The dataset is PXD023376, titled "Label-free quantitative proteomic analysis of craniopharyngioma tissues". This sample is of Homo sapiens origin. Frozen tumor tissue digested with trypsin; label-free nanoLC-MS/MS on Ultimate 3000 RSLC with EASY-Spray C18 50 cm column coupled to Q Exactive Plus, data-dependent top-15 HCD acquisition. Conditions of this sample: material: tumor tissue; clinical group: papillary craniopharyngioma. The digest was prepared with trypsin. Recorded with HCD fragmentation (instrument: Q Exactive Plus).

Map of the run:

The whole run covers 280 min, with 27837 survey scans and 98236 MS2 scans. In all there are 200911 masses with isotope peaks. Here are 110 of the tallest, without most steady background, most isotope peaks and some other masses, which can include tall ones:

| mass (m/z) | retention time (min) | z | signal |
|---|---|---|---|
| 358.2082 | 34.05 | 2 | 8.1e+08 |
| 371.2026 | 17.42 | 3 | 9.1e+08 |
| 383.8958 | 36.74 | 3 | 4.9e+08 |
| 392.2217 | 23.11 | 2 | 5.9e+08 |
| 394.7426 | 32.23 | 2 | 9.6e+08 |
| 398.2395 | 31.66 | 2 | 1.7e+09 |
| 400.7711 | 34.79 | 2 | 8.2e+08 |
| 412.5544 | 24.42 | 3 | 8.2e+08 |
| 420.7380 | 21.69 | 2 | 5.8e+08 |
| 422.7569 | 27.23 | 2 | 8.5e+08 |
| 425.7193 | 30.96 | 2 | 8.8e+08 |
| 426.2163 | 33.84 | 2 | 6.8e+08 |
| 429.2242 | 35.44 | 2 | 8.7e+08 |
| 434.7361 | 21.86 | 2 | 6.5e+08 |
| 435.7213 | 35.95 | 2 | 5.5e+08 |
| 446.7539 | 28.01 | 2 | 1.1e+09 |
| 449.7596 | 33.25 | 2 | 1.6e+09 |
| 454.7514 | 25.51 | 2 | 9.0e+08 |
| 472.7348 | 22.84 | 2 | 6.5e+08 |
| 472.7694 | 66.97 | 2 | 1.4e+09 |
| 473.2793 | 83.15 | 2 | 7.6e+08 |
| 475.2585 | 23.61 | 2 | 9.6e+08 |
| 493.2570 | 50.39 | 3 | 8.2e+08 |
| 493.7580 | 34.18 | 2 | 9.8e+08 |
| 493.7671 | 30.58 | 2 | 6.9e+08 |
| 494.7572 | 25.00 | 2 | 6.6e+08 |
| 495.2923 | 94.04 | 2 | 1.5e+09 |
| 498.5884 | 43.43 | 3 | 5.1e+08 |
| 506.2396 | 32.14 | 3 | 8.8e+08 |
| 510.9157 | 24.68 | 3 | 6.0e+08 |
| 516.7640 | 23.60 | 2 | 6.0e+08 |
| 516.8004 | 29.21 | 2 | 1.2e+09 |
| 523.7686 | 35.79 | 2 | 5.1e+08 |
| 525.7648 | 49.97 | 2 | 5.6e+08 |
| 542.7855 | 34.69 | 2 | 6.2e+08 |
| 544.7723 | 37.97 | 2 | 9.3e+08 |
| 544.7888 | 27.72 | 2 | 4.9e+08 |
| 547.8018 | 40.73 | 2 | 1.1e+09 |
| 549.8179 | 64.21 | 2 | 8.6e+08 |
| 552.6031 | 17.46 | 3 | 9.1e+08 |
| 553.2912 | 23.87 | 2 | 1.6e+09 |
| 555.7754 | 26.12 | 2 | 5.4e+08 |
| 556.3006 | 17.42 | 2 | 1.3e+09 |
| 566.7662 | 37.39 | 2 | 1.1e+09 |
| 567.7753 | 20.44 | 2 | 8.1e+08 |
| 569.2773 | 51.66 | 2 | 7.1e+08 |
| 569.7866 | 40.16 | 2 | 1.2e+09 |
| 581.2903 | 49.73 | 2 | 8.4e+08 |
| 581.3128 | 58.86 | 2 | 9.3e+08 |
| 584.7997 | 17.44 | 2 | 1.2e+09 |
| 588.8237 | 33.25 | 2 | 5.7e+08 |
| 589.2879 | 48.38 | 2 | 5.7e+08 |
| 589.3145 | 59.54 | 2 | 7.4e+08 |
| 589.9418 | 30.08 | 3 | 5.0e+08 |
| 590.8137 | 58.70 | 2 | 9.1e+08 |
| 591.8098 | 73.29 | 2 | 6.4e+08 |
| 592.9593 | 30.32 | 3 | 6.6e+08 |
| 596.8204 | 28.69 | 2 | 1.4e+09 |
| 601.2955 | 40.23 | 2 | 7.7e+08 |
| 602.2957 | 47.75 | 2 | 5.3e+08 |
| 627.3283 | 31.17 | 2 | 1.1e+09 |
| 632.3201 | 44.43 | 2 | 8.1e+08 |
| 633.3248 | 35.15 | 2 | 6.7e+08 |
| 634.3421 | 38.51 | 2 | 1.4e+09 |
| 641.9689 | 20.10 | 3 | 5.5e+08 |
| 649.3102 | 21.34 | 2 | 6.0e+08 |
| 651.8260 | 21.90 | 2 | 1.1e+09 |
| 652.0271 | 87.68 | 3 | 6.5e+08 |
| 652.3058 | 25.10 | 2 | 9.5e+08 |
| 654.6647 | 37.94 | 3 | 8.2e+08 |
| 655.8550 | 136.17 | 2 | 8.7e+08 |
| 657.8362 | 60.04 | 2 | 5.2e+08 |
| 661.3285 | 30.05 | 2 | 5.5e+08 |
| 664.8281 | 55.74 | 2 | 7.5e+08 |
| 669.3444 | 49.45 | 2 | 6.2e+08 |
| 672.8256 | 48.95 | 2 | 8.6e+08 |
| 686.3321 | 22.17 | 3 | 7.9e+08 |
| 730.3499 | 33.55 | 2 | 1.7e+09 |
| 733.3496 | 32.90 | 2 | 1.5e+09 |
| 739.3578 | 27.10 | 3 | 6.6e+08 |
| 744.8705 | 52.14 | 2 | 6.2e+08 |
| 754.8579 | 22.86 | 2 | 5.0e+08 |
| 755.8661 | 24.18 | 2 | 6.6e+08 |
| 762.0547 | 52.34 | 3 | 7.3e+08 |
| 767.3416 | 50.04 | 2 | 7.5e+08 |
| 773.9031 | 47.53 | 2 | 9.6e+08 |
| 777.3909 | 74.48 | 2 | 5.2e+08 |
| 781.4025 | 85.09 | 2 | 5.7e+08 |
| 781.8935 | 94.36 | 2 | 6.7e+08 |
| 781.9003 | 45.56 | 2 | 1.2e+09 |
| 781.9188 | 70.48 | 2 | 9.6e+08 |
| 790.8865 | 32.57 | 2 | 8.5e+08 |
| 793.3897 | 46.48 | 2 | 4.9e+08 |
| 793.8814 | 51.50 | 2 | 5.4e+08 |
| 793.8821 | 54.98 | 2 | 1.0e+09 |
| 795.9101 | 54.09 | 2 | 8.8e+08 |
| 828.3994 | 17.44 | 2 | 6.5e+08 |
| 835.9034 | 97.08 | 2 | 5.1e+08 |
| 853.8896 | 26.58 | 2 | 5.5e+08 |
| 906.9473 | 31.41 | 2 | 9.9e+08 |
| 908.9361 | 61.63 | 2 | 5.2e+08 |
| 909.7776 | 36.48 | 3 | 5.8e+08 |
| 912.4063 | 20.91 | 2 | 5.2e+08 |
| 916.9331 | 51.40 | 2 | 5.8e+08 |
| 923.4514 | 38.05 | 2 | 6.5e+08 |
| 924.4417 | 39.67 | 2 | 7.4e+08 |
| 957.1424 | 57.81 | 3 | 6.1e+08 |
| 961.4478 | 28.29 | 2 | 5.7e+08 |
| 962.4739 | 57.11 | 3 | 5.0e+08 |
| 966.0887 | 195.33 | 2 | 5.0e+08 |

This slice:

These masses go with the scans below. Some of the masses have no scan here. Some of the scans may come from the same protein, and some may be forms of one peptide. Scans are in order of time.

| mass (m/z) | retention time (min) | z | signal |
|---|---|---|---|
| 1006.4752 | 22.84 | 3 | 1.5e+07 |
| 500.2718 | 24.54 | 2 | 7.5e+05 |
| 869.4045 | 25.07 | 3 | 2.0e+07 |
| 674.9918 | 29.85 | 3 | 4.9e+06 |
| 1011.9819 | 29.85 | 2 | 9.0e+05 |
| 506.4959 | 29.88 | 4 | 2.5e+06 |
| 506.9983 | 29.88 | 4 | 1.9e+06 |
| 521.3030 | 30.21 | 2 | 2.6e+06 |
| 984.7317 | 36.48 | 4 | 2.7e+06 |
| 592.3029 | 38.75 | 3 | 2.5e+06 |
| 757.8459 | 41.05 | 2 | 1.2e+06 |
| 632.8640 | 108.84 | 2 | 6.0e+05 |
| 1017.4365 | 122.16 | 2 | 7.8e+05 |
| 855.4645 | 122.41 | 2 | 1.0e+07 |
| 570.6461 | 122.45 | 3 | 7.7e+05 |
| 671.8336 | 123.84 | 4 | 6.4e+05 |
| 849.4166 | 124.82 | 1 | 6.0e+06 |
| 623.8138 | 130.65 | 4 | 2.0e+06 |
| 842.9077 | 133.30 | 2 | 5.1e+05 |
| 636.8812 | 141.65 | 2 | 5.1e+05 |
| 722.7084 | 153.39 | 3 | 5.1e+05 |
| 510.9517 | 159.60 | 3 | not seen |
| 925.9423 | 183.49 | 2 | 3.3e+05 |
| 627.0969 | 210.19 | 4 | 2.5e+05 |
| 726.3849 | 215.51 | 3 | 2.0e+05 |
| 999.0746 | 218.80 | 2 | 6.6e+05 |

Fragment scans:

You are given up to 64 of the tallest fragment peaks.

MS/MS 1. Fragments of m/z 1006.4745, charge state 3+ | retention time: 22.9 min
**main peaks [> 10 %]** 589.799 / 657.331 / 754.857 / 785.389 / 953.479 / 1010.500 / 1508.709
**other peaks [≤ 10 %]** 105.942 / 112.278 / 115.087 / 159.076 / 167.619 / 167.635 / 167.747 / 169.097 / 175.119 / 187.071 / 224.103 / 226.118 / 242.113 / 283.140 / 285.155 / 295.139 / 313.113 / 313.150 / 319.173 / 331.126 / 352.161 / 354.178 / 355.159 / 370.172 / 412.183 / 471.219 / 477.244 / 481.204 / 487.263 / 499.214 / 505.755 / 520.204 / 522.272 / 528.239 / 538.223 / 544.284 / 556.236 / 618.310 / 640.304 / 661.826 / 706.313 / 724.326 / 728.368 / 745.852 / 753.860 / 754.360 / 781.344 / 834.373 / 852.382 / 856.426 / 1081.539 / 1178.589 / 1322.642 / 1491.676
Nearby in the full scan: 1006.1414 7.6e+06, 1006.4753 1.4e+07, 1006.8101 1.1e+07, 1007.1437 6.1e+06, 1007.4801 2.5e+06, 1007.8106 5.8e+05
What each peak is: -
Peptide: no peptide assigned

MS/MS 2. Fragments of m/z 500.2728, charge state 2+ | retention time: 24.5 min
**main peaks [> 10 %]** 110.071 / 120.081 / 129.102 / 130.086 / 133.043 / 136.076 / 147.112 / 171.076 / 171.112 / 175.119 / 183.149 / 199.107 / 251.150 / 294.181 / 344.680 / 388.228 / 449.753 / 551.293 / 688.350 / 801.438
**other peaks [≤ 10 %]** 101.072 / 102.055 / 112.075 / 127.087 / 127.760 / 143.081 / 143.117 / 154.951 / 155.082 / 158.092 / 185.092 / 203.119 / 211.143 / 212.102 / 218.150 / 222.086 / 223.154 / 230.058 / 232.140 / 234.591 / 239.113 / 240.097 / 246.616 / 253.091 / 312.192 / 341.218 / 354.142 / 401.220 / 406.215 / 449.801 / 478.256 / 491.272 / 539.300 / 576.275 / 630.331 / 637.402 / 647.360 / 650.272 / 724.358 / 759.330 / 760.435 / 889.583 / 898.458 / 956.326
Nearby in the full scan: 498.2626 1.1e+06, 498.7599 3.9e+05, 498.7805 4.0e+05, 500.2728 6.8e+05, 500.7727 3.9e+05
What each peak is: y1 +R 175.119, y4 +AAA 388.228, y5 +Y 551.293, y6 +H 688.350, y6(2+) 344.680, y7 +L 801.438, y7(2+) 401.220, y8(2+) +P 449.753, b2 +TP 199.107, b3 +L 312.192, y1-17 158.092, b3-18 294.181, a2 171.112, parent-18(2+) 491.272, AA internal 143.081, PL-28 internal 183.149, PL internal 211.143, LH-28 internal 223.154, LH internal 251.150, H immonium 110.071, Y immonium 136.076
Peptide: TPLHYAAAR, near certain
From: Serine/threonine-protein phosphatase 6 regulatory ankyrin repeat subunit B (ANKRD44, Q8N8A2)

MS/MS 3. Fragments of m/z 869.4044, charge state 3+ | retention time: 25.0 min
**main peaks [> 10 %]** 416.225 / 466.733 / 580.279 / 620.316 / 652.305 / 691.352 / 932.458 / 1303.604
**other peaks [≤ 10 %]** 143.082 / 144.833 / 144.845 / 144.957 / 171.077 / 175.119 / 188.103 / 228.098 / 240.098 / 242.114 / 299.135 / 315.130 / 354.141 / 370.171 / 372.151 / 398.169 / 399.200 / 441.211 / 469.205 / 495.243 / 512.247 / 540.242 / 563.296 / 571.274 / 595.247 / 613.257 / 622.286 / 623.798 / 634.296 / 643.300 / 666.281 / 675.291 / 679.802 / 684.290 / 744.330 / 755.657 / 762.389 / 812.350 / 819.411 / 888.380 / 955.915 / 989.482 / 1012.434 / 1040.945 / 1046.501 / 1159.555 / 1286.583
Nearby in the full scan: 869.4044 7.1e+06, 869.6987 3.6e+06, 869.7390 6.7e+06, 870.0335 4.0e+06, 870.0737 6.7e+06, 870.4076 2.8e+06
What each peak is: -
Peptide: unidentified

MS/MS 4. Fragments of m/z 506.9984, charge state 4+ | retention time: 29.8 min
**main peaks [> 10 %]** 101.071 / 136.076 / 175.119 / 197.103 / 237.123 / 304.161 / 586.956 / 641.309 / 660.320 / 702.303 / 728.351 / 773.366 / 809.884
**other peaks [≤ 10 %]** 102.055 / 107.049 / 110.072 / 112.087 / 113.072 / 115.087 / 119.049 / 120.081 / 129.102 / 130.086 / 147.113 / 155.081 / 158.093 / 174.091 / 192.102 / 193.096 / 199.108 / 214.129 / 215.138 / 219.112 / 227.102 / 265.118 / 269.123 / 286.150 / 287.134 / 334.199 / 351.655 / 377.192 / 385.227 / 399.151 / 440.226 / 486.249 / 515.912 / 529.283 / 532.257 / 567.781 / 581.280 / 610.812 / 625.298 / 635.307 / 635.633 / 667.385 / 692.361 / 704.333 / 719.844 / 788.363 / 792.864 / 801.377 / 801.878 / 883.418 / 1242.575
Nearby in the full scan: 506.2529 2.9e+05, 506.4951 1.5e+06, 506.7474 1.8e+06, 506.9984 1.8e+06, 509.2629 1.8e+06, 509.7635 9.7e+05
What each peak is: y1 +R 175.119, y2 +E 304.161, y6 702.303, y6(2+) 351.655, y8(2+) +LR 486.249, y9(2+) +Y 567.781, y11(2+) +GQ 660.320, y13(2+) +PE 773.366, y13(3+) 515.912, y15(3+) +GR 586.956, y16(3+) +Y 641.309, b2 +TY 265.118, b6 704.333, y1-17 158.093, y2-18 286.150, y2-17 287.134, a2 237.123, PG internal 155.081, PE-28 internal 199.108, GR internal 214.129, PE internal 227.102, YGR internal 377.192, PGED internal 399.151, GRPE internal 440.226, Q immonium 101.071, E immonium 102.055, R-17 immonium 112.087, Y immonium 136.076
Peptide: TYGRPEGQYLRPGEDER selected as M+2, near certain
From: Laminin subunit gamma-3 (LAMC3, Q9Y6N6)

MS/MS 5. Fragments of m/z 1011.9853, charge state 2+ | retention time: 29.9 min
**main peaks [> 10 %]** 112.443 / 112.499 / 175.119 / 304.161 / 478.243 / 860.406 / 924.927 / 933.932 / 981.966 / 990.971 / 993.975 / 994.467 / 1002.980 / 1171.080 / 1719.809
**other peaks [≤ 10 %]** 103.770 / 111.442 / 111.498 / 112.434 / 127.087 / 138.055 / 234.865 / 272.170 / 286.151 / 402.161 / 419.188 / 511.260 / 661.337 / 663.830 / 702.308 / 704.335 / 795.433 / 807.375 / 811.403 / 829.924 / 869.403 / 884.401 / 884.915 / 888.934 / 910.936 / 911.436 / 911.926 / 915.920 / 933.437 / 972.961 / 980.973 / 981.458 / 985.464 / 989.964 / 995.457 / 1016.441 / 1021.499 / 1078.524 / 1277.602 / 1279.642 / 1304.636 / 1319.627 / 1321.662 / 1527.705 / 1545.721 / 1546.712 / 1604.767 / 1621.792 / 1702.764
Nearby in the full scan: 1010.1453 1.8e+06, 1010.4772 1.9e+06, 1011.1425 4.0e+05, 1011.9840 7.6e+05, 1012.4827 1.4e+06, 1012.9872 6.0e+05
What each peak is: y1 +R 175.119, y2 +E 304.161, y3 +D 419.188, y6 +PGE 702.308, y11 1319.627, y13 +PE 1545.721, b4 478.243, b6 +PE 704.335, b11 1321.662, b11(2+) 661.337, b14 +PGE 1604.767, b15 +D 1719.809, b15(2+) 860.406, b16(2+) +E 924.927, y2-18 286.151, y3-17 402.161, y13-18 1527.705, b11-17 1304.636, b15-17 1702.764, b16-18(2+) 915.920, parent-18(2+) 1002.980, y13 iso1 1546.712
Peptide: TYGRPEGQYLRPGEDER, very likely
From: Laminin subunit gamma-3 (LAMC3, Q9Y6N6)

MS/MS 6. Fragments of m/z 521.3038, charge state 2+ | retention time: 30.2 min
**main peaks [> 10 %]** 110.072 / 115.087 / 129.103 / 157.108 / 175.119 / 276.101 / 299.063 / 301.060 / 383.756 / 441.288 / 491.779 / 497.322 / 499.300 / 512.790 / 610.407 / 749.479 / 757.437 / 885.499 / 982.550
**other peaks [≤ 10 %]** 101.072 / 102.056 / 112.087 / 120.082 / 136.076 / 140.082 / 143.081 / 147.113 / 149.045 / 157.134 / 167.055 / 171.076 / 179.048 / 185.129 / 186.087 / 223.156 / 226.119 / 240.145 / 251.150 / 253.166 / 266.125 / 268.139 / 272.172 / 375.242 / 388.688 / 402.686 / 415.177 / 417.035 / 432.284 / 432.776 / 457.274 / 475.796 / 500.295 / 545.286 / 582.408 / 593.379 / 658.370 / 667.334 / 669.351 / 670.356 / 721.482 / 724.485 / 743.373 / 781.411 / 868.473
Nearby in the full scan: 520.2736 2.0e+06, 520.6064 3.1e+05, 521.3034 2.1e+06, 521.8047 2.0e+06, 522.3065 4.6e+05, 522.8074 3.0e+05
What each peak is: y1 +C[Carbamidomethyl] 179.048, y2 +P 276.101, y4 +IR 545.286, y5 +L 658.370, y6 +V 757.437, y7 +Q 885.499, b4 497.322, b5 +I 610.407, b6(2+) +R 383.756, b7(2+) +P 432.284, y3-17 415.177, y7-17 868.473, b2-17 268.139, b5-17 593.379, b6-17 749.479, b6-17(2+) 375.242, a5 582.408, parent-17(2+) 512.790, Q immonium 101.072, R-17 immonium 112.087
Peptide: RQVLIRPC[Carbamidomethyl], near certain
From: Small ribosomal subunit protein uS8 (RPS15A, P62244)

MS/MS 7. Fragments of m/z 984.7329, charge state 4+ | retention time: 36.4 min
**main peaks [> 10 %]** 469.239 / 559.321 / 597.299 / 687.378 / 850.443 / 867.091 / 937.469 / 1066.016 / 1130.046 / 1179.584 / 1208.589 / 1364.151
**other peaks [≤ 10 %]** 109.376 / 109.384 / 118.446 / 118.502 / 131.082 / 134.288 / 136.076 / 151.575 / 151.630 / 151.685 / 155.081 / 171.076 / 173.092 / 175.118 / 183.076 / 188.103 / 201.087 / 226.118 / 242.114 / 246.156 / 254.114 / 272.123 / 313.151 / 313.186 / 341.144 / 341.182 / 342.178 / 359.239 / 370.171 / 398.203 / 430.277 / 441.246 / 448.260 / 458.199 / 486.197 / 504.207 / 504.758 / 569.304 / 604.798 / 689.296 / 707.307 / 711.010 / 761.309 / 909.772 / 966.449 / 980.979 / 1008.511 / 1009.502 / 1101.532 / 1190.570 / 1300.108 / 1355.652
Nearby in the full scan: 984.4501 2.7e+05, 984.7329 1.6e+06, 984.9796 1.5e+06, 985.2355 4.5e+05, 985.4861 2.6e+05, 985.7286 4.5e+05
What each peak is: -
Peptide: unknown

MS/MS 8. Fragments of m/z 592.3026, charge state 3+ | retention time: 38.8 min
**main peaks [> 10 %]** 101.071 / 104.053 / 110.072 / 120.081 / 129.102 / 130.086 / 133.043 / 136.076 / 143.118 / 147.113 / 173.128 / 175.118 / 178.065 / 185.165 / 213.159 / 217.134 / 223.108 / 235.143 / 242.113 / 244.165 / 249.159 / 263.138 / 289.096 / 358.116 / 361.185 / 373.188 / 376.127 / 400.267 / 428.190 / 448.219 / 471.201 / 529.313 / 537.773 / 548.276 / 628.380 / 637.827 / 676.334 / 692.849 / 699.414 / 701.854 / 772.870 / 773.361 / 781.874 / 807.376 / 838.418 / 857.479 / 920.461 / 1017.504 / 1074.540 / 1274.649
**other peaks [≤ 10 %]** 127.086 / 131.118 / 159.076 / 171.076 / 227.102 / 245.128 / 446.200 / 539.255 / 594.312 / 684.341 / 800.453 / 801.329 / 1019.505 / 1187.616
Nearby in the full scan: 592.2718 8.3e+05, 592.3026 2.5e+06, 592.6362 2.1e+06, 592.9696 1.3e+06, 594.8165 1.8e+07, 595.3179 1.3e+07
What each peak is: y1 +K 147.113, y2 +P 244.165, y3 +R 400.267, y4 +E 529.313, y5 +V 628.380, y6 +A 699.414, y7 +T 800.453, y8 +G 857.479, y9 +C[Carbamidomethyl] 1017.504, y10 +G 1074.540, y10(2+) 537.773, y11 +L 1187.616, y11(2+) 594.312, y12 +S 1274.649, y12(2+) 637.827, y13(2+) +Q 701.854, y14(2+) +C[Carbamidomethyl] 781.874, y15(2+) +L 838.418, b2 +VL 213.159, b3 +C[Carbamidomethyl] 373.188, y1-18 129.102, y1-17 130.086, y13-18(2+) 692.849, y14-18(2+) 772.870, y14-17(2+) 773.361, b6-17 684.341, a2 185.165, GT internal 159.076, C[Carbamidomethyl]Q internal 289.096, C[Carbamidomethyl]QS-18 internal 358.116, C[Carbamidomethyl]QS internal 376.127, Q immonium 101.071, C(cam) immonium 133.043
Peptide: VLC[Carbamidomethyl]QSLGC[Carbamidomethyl]GTAVERPK, near certain
From: T-cell differentiation antigen CD6 (CD6, P30203)

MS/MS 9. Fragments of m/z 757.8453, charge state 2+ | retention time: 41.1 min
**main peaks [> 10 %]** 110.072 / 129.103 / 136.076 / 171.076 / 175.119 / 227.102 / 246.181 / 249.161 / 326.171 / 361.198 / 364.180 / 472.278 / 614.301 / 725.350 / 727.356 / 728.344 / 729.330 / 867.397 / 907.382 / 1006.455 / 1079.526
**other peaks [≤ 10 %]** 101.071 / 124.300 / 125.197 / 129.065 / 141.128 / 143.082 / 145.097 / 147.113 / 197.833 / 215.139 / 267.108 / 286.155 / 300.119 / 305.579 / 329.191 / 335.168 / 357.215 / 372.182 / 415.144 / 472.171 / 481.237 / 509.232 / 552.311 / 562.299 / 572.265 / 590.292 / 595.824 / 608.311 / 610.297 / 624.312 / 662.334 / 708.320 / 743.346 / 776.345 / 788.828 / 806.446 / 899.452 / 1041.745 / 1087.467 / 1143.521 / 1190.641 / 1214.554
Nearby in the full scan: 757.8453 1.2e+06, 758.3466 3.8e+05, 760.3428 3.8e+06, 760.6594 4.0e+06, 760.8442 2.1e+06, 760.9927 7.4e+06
What each peak is: y1 +R 175.119, y2 +W 361.198, y5 +YHD 776.345, y6 +M 907.382, y7 +V 1006.455, y8 +H 1143.521, y8(2+) 572.265, b3 +EIE 372.182, b4 +H 509.232, b5 +V 608.311, b5-18 590.292, a2 215.139, a4 481.237, H immonium 110.072, Y immonium 136.076
Peptide: EIEHVMYHDWR, near certain
From: Small ribosomal subunit protein mS34 (MRPS34, P82930)

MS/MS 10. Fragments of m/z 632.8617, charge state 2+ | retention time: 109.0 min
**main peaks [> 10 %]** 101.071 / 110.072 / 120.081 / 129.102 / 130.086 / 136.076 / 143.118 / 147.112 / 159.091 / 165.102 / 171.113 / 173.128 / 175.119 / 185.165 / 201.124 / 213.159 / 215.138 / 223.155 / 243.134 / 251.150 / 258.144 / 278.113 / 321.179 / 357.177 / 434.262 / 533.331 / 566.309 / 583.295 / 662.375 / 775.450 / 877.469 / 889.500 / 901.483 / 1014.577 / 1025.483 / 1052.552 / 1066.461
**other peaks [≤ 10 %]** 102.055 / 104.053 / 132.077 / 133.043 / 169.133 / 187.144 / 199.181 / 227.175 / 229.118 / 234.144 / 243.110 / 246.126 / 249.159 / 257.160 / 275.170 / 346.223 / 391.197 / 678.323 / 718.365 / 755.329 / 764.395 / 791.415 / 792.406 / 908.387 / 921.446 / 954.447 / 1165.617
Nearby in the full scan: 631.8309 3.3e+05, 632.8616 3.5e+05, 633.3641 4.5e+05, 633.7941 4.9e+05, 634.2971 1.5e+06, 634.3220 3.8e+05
What each peak is: y1 +K 147.112, y2 +S 234.144, y3 +S 321.179, y4 +L 434.262, y5 +V 533.331, y6 +E 662.375, y7 +L 775.450, y8 +N 889.500, y9 +Y 1052.552, b2 +VL 213.159, y1-18 129.102, y1-17 130.086, a2 185.165, NLE internal 357.177, LYN internal 391.197, E immonium 102.055, Y immonium 136.076
Peptide: VLYNLEVLSSK, near certain
From: Ubiquitin carboxyl-terminal hydrolase 24 (USP24, Q9UPU5)

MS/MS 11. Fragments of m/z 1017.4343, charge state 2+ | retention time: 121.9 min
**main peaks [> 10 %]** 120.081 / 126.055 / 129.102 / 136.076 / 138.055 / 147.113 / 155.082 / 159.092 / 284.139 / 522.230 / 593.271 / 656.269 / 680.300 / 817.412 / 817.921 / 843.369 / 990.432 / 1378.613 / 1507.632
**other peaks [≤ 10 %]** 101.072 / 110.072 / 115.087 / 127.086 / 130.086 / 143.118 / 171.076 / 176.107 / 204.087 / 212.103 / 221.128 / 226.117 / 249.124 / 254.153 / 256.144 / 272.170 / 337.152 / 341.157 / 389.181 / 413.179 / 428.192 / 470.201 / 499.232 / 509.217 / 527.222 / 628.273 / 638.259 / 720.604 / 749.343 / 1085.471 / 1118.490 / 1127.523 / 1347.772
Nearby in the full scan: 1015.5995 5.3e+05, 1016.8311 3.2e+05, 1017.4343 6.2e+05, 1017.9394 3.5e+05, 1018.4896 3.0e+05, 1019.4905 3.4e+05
What each peak is: y1 +K 147.113, y4 +SC[Carbamidomethyl]Q 522.230, y5 +A 593.271, y6 +S 680.300, y7 +Y 843.369, y8 +F 990.432, y9 +Q 1118.490, y11 +PY 1378.613, y12 +E 1507.632, b5 527.222, b6 +E 656.269, y1-18 129.102, y1-17 130.086, b5-18 509.217, b6-18 638.259, a5 499.232, a6 628.273, GP-28 internal 127.086, GP internal 155.082, PW-28 internal 256.144, PW internal 284.139, GPW internal 341.157, PYQ internal 389.181, PWE internal 413.179, GPWE internal 470.201, Q immonium 101.072, F immonium 120.081, Y immonium 136.076, W immonium 159.092
Peptide: ADGPWEPYQFYSASC[Carbamidomethyl]QK, near certain
From: Laminin subunit gamma-3 (LAMC3, Q9Y6N6)

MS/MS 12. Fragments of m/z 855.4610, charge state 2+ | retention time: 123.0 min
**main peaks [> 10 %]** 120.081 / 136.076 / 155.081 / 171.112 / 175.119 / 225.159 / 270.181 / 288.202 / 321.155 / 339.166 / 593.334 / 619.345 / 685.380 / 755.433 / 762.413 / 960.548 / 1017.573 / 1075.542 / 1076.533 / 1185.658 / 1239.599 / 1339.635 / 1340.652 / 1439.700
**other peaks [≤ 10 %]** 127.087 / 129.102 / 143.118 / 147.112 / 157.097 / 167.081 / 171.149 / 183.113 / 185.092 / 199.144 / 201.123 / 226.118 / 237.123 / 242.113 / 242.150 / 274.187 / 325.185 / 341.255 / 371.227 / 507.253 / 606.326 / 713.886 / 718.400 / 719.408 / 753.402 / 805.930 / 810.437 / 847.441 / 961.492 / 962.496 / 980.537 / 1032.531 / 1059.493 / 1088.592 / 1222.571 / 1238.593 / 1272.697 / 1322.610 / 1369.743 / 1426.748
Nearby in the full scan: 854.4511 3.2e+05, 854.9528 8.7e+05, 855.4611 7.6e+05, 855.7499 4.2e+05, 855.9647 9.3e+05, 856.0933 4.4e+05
What each peak is: y1 +R 175.119, y2 +V 274.187, y8 960.548, y9 +G 1017.573, y11 +PA 1185.658, y11(2+) 593.334, y12 +S 1272.697, y13 +P 1369.743, y13(2+) 685.380, y14(2+) +G 713.886, y15(2+) +P 762.413, y16(2+) +S 805.930, y15-18(2+) 753.402, b6-18 507.253, b12-18 1075.542, PG-28 internal 127.087, PG internal 155.081, SP-28 internal 157.097, SP-18 internal 167.081, SP internal 185.092, PAG internal 226.118, SPG internal 242.113, AGPV internal 325.185, SPGP internal 339.166, F immonium 120.081
Peptide: VSPGPSPAGPVFLTEVR, near certain
From: Laminin subunit gamma-3 (LAMC3, Q9Y6N6)

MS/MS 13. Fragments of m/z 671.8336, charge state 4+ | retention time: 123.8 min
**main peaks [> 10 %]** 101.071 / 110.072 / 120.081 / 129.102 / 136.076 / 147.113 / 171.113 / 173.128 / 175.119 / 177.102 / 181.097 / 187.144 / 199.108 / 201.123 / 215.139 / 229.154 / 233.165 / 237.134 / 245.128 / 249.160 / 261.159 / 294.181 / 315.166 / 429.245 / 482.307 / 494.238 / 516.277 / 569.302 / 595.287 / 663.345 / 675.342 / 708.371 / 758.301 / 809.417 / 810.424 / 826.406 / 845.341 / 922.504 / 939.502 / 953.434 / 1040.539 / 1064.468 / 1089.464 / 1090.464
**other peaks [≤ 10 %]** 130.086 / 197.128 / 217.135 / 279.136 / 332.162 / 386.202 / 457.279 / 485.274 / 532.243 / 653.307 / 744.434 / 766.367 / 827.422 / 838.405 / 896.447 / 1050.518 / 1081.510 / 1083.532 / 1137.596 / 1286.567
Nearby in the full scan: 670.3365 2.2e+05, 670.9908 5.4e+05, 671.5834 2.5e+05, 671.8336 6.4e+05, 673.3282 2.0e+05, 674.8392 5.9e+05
What each peak is: y1 +R 175.119, b2(2+) +KK 129.102, b6 663.345, b7 +F 810.424, b10 +IVD 1137.596, b10(2+) 569.302, b16(2+) 826.406, b3-17(2+) 171.113, Q immonium 101.071, F immonium 120.081
Peptide: KKTCTTFIVDSTDPGGTLCQCGRPR, long shot
From: Transient receptor potential cation channel subfamily M member 4 (TRPM4, Q8TD43), if the peptide is right

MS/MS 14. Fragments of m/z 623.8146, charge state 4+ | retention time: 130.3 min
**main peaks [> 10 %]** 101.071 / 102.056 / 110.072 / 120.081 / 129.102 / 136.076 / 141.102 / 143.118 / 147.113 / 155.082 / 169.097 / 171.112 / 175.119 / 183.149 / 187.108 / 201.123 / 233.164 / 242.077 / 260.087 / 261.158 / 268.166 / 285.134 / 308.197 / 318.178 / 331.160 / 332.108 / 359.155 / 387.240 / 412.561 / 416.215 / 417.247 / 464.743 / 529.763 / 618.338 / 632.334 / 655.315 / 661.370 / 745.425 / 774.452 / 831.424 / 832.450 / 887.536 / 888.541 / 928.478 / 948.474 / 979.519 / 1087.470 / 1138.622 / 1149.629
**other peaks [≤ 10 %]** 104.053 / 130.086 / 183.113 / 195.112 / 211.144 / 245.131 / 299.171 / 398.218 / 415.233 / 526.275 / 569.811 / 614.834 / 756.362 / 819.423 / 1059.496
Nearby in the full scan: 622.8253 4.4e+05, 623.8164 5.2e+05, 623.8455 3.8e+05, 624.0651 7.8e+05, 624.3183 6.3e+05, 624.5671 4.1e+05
What each peak is: y1 +R 175.119, y6 831.424, y6(2+) 416.215, y7 +P 928.478, y7(2+) 464.743, y9 +PL 1138.622, y9(2+) 569.811, y10(2+) +P 618.338, y10(3+) 412.561, b2 +FH 285.134, b3 +L 398.218, b4 +Q 526.275, b5 +E 655.315, b6 +T 756.362, b9 +SED 1087.470, VAP internal 268.166, PPL internal 308.197, SED internal 332.108, QET internal 359.155, Q immonium 101.071, E immonium 102.056, H immonium 110.072, F immonium 120.081
Peptide: FHLQETSEDVAPPLPPFHFQR, near certain
From: Laminin subunit gamma-3 (LAMC3, Q9Y6N6)

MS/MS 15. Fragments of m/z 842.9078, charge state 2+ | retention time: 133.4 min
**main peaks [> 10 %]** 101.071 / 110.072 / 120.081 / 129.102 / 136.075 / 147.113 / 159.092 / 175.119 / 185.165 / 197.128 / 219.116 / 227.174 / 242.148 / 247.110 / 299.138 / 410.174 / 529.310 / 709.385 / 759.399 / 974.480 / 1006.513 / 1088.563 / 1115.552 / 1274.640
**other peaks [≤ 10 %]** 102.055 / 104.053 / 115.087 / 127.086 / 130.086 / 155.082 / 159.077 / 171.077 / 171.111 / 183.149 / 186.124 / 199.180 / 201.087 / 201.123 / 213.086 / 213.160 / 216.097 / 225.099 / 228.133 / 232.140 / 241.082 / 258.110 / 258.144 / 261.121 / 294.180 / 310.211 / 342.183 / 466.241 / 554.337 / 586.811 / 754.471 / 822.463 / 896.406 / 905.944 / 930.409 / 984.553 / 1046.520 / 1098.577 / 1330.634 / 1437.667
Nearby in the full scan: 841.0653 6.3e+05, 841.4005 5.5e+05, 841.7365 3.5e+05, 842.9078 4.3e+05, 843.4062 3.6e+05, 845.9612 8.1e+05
What each peak is: y1 +K 147.113, y2 +F 294.180, y6 709.385, y7 +I 822.463, y9 +EF 1098.577, b2 +AE 201.087, y1-18 129.102, y1-17 130.086, Q immonium 101.071, E immonium 102.055, F immonium 120.081
Peptide: AEQEEEFISNTLFK, very likely or M[Oxidation]VYWTDITEPSIGR selected as M+1, long shot
From: Coiled-coil domain-containing protein 6 (CCDC6, Q16204)

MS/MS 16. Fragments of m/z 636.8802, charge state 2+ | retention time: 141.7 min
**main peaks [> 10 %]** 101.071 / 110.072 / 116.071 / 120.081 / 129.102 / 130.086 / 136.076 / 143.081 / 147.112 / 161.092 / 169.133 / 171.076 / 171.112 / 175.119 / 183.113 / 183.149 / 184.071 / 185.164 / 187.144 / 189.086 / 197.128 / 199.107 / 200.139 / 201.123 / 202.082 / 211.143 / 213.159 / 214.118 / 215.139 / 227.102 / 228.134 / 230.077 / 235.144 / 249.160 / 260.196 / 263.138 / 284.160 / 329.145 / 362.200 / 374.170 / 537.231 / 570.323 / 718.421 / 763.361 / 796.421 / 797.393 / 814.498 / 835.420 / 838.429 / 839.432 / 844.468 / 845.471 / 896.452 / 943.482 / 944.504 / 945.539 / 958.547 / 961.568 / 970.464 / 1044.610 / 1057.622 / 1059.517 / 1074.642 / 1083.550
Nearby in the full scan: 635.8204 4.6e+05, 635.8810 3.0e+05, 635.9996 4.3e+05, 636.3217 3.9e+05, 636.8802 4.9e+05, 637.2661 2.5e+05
What each peak is: y1 +K 147.112, y7 814.498, y8 +F 961.568, y9 +I 1074.642, b2 +TP 199.107, y1-18 129.102, y1-17 130.086, y9-17 1057.622, a2 171.112, F immonium 120.081
Peptide: TPIFLNEVLVK, very likely
From: Intersectin-1 (ITSN1, Q15811) (or a close relative)

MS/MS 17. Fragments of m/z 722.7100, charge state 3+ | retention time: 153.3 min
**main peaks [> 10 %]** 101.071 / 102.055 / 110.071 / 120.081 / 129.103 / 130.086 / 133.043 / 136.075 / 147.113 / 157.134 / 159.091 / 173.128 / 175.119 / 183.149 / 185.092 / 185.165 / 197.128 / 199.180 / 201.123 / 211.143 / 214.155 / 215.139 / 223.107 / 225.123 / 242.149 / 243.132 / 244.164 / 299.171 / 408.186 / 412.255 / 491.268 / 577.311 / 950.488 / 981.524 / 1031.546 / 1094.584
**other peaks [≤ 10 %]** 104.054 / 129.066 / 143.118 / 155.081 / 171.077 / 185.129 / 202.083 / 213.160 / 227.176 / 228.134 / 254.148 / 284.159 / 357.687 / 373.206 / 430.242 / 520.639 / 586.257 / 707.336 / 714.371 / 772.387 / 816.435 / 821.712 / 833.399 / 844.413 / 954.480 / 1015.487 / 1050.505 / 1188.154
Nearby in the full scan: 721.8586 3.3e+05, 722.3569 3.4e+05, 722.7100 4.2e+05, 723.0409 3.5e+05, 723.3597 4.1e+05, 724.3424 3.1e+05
What each peak is: y1 +R 175.119, y4 +TPG 430.242, y5 +F 577.311, y6 +H 714.371, y6(2+) 357.687, y9 +PGL 981.524, y9(2+) 491.268, b2 +QL 242.149, b3 +G 299.171, y15-18(2+) 816.435, b2-17 225.123, a1 101.071, a2 214.155, VQAL internal 412.255, H immonium 110.071, F immonium 120.081, C(cam) immonium 133.043, W immonium 159.091
Peptide: QLGC[Carbamidomethyl]GWAVQALPGLHFTPGR selected as M+1, very likely
From: T-cell differentiation antigen CD6 (CD6, P30203)

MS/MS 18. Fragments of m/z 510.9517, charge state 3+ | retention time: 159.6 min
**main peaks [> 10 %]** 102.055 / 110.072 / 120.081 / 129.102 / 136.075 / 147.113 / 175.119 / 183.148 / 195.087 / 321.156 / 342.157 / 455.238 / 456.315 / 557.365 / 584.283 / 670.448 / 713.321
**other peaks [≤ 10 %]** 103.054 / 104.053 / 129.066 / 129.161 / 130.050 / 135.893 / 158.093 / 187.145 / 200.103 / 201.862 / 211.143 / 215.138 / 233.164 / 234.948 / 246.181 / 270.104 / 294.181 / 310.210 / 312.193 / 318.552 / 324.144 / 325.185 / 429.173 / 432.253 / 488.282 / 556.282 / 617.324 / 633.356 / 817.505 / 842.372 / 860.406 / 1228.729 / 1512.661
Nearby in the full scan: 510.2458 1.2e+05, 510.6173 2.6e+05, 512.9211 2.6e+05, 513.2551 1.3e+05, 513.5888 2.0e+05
What each peak is: -
Peptide: no reliable match

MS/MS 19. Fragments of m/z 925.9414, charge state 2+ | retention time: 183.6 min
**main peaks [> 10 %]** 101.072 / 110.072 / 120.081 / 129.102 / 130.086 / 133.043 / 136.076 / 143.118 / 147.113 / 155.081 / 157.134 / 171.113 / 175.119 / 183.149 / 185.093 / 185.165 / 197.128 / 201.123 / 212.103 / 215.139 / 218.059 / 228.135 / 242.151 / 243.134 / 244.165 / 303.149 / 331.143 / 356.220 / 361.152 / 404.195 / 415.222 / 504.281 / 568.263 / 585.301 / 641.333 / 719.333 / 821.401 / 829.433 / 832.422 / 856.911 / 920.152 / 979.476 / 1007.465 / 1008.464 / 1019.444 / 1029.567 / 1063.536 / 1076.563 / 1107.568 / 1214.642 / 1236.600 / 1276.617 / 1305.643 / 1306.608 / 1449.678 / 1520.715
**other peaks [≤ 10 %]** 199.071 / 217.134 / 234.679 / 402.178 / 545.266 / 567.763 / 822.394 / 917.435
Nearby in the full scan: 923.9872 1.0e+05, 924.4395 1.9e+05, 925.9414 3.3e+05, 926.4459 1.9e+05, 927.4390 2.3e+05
What each peak is: y1 +K 147.113, y2 +P 244.165, y3 +C[Carbamidomethyl] 404.195, y6 +SDI 719.333, y7 +I 832.422, y8 +F 979.476, y9 +Q 1107.568, y10 +E 1236.600, y13 +GGV 1449.678, y14 +A 1520.715, b2 +C[Carbamidomethyl]G 218.059, b3 +L 331.143, b4 +A 402.178, b10 1019.444, y1-18 129.102, y1-17 130.086, y9-18(2+) 545.266, a1 133.043, a3 303.149, parent-17(2+) 917.435, GLA internal 242.151, Q immonium 101.072, F immonium 120.081
Peptide: C[Carbamidomethyl]GLAGGVEQFISDIC[Carbamidomethyl]PK, near certain
From: CD9 antigen (CD9, P21926)

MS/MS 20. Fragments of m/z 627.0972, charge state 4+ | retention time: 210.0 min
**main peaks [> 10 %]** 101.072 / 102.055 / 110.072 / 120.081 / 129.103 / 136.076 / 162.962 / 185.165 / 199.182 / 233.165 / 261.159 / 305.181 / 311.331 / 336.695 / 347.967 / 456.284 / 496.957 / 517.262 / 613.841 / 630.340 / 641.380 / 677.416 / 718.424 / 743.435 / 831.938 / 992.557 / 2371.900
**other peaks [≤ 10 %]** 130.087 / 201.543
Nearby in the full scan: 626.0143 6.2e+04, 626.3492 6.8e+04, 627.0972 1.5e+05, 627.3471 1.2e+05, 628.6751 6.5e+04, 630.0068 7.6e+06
What each peak is: -
Peptide: no confident match

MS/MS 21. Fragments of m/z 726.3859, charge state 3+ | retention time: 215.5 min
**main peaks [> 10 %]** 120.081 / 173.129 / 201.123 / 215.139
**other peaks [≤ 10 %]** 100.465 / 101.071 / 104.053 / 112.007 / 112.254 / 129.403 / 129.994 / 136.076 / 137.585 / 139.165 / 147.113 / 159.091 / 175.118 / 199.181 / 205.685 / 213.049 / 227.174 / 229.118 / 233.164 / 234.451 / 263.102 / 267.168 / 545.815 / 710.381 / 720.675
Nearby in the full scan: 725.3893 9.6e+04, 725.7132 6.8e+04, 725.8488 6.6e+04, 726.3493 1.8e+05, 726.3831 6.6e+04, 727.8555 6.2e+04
What each peak is: -
Peptide: unassigned

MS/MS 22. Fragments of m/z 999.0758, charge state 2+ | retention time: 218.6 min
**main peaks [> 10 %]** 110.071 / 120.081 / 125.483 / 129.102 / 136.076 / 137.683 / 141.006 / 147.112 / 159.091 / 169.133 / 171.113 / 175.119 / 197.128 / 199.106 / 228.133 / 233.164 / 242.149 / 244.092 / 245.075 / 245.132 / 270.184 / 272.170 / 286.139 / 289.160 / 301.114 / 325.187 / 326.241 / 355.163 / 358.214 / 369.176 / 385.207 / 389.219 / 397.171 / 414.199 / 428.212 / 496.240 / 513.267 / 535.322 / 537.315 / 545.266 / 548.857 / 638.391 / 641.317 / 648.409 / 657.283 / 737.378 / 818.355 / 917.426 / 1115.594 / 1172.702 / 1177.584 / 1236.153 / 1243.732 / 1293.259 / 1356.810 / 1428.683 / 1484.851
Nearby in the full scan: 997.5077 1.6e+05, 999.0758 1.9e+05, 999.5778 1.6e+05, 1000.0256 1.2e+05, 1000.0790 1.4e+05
What each peak is: y1 +K 147.112, y4 +QFI 535.322, y5 +I 648.409, y10 1172.702, y11 +A 1243.732, y12 +I 1356.810, b2 +QD 244.092, b3 +G 301.114, b4 +L 414.199, b5 +V 513.267, b6 +Q 641.317, y1-18 129.102, b4-17 397.171, b5-17 496.240, b7-17 737.378, GL internal 171.113, VQ internal 228.133, QI internal 242.149, DGL internal 286.139, PNL internal 325.187, DGLV internal 385.207, IQF internal 389.219, F immonium 120.081
Peptide: QDGLVQIAPNLTVIQFIK, near certain
From: Solute carrier organic anion transporter family member 2B1 (SLCO2B1, O94956)

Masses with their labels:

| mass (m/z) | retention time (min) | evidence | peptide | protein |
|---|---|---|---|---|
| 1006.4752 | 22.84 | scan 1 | unassigned | - |
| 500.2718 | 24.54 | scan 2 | TPLHYAAAR | ANKRD44 |
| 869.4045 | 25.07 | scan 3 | unassigned | - |
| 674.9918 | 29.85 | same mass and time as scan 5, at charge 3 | TYGRPEGQYLRPGEDER | LAMC3 |
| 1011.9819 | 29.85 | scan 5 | TYGRPEGQYLRPGEDER | LAMC3 |
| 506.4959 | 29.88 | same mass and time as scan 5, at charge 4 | TYGRPEGQYLRPGEDER | LAMC3 |
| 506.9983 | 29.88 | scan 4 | TYGRPEGQYLRPGEDER selected as M+2 | LAMC3 |
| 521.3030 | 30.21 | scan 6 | RQVLIRPC[Carbamidomethyl] | RPS15A |
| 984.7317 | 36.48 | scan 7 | unassigned | - |
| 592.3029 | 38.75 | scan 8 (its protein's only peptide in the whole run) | VLC[Carbamidomethyl]QSLGC[Carbamidomethyl]GTAVERPK | CD6 (rests on one peptide) |
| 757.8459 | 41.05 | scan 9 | EIEHVMYHDWR | MRPS34 |
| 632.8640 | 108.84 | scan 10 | VLYNLEVLSSK | USP24 |
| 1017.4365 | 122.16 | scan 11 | ADGPWEPYQFYSASC[Carbamidomethyl]QK | LAMC3 |
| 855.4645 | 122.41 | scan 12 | VSPGPSPAGPVFLTEVR | LAMC3 |
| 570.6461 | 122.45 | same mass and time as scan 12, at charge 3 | VSPGPSPAGPVFLTEVR | LAMC3 |
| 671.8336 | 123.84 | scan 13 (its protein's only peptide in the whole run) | KKTCTTFIVDSTDPGGTLCQCGRPR (only a guess) | TRPM4, if the peptide is right (rests on one peptide) |
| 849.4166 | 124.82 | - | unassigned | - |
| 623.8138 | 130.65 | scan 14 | FHLQETSEDVAPPLPPFHFQR | LAMC3 |
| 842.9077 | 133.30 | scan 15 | AEQEEEFISNTLFK | CCDC6 |
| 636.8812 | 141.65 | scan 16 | TPIFLNEVLVK | ITSN1 (or a close relative) |
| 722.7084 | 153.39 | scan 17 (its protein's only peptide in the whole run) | QLGC[Carbamidomethyl]GWAVQALPGLHFTPGR selected as M+1 | CD6 (rests on one peptide) |
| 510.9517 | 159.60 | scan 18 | unassigned | - |
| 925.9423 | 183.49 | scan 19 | C[Carbamidomethyl]GLAGGVEQFISDIC[Carbamidomethyl]PK | CD9 |
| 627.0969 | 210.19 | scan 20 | unassigned | - |
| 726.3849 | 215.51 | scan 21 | unassigned | - |
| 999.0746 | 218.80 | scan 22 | QDGLVQIAPNLTVIQFIK | SLCO2B1 |

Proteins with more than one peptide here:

- Scans 4, 5, 11, 12 and 14: 4 peptides of Laminin subunit gamma-3 (LAMC3, Q9Y6N6). These scans cover residues 153-186, 607-627 and 639-655 of its 1575 residues.
- Scans 8 and 17: 2 peptides of T-cell differentiation antigen CD6 (CD6, P30203). These scans cover residues 201-220 and 301-316 of its 668 residues.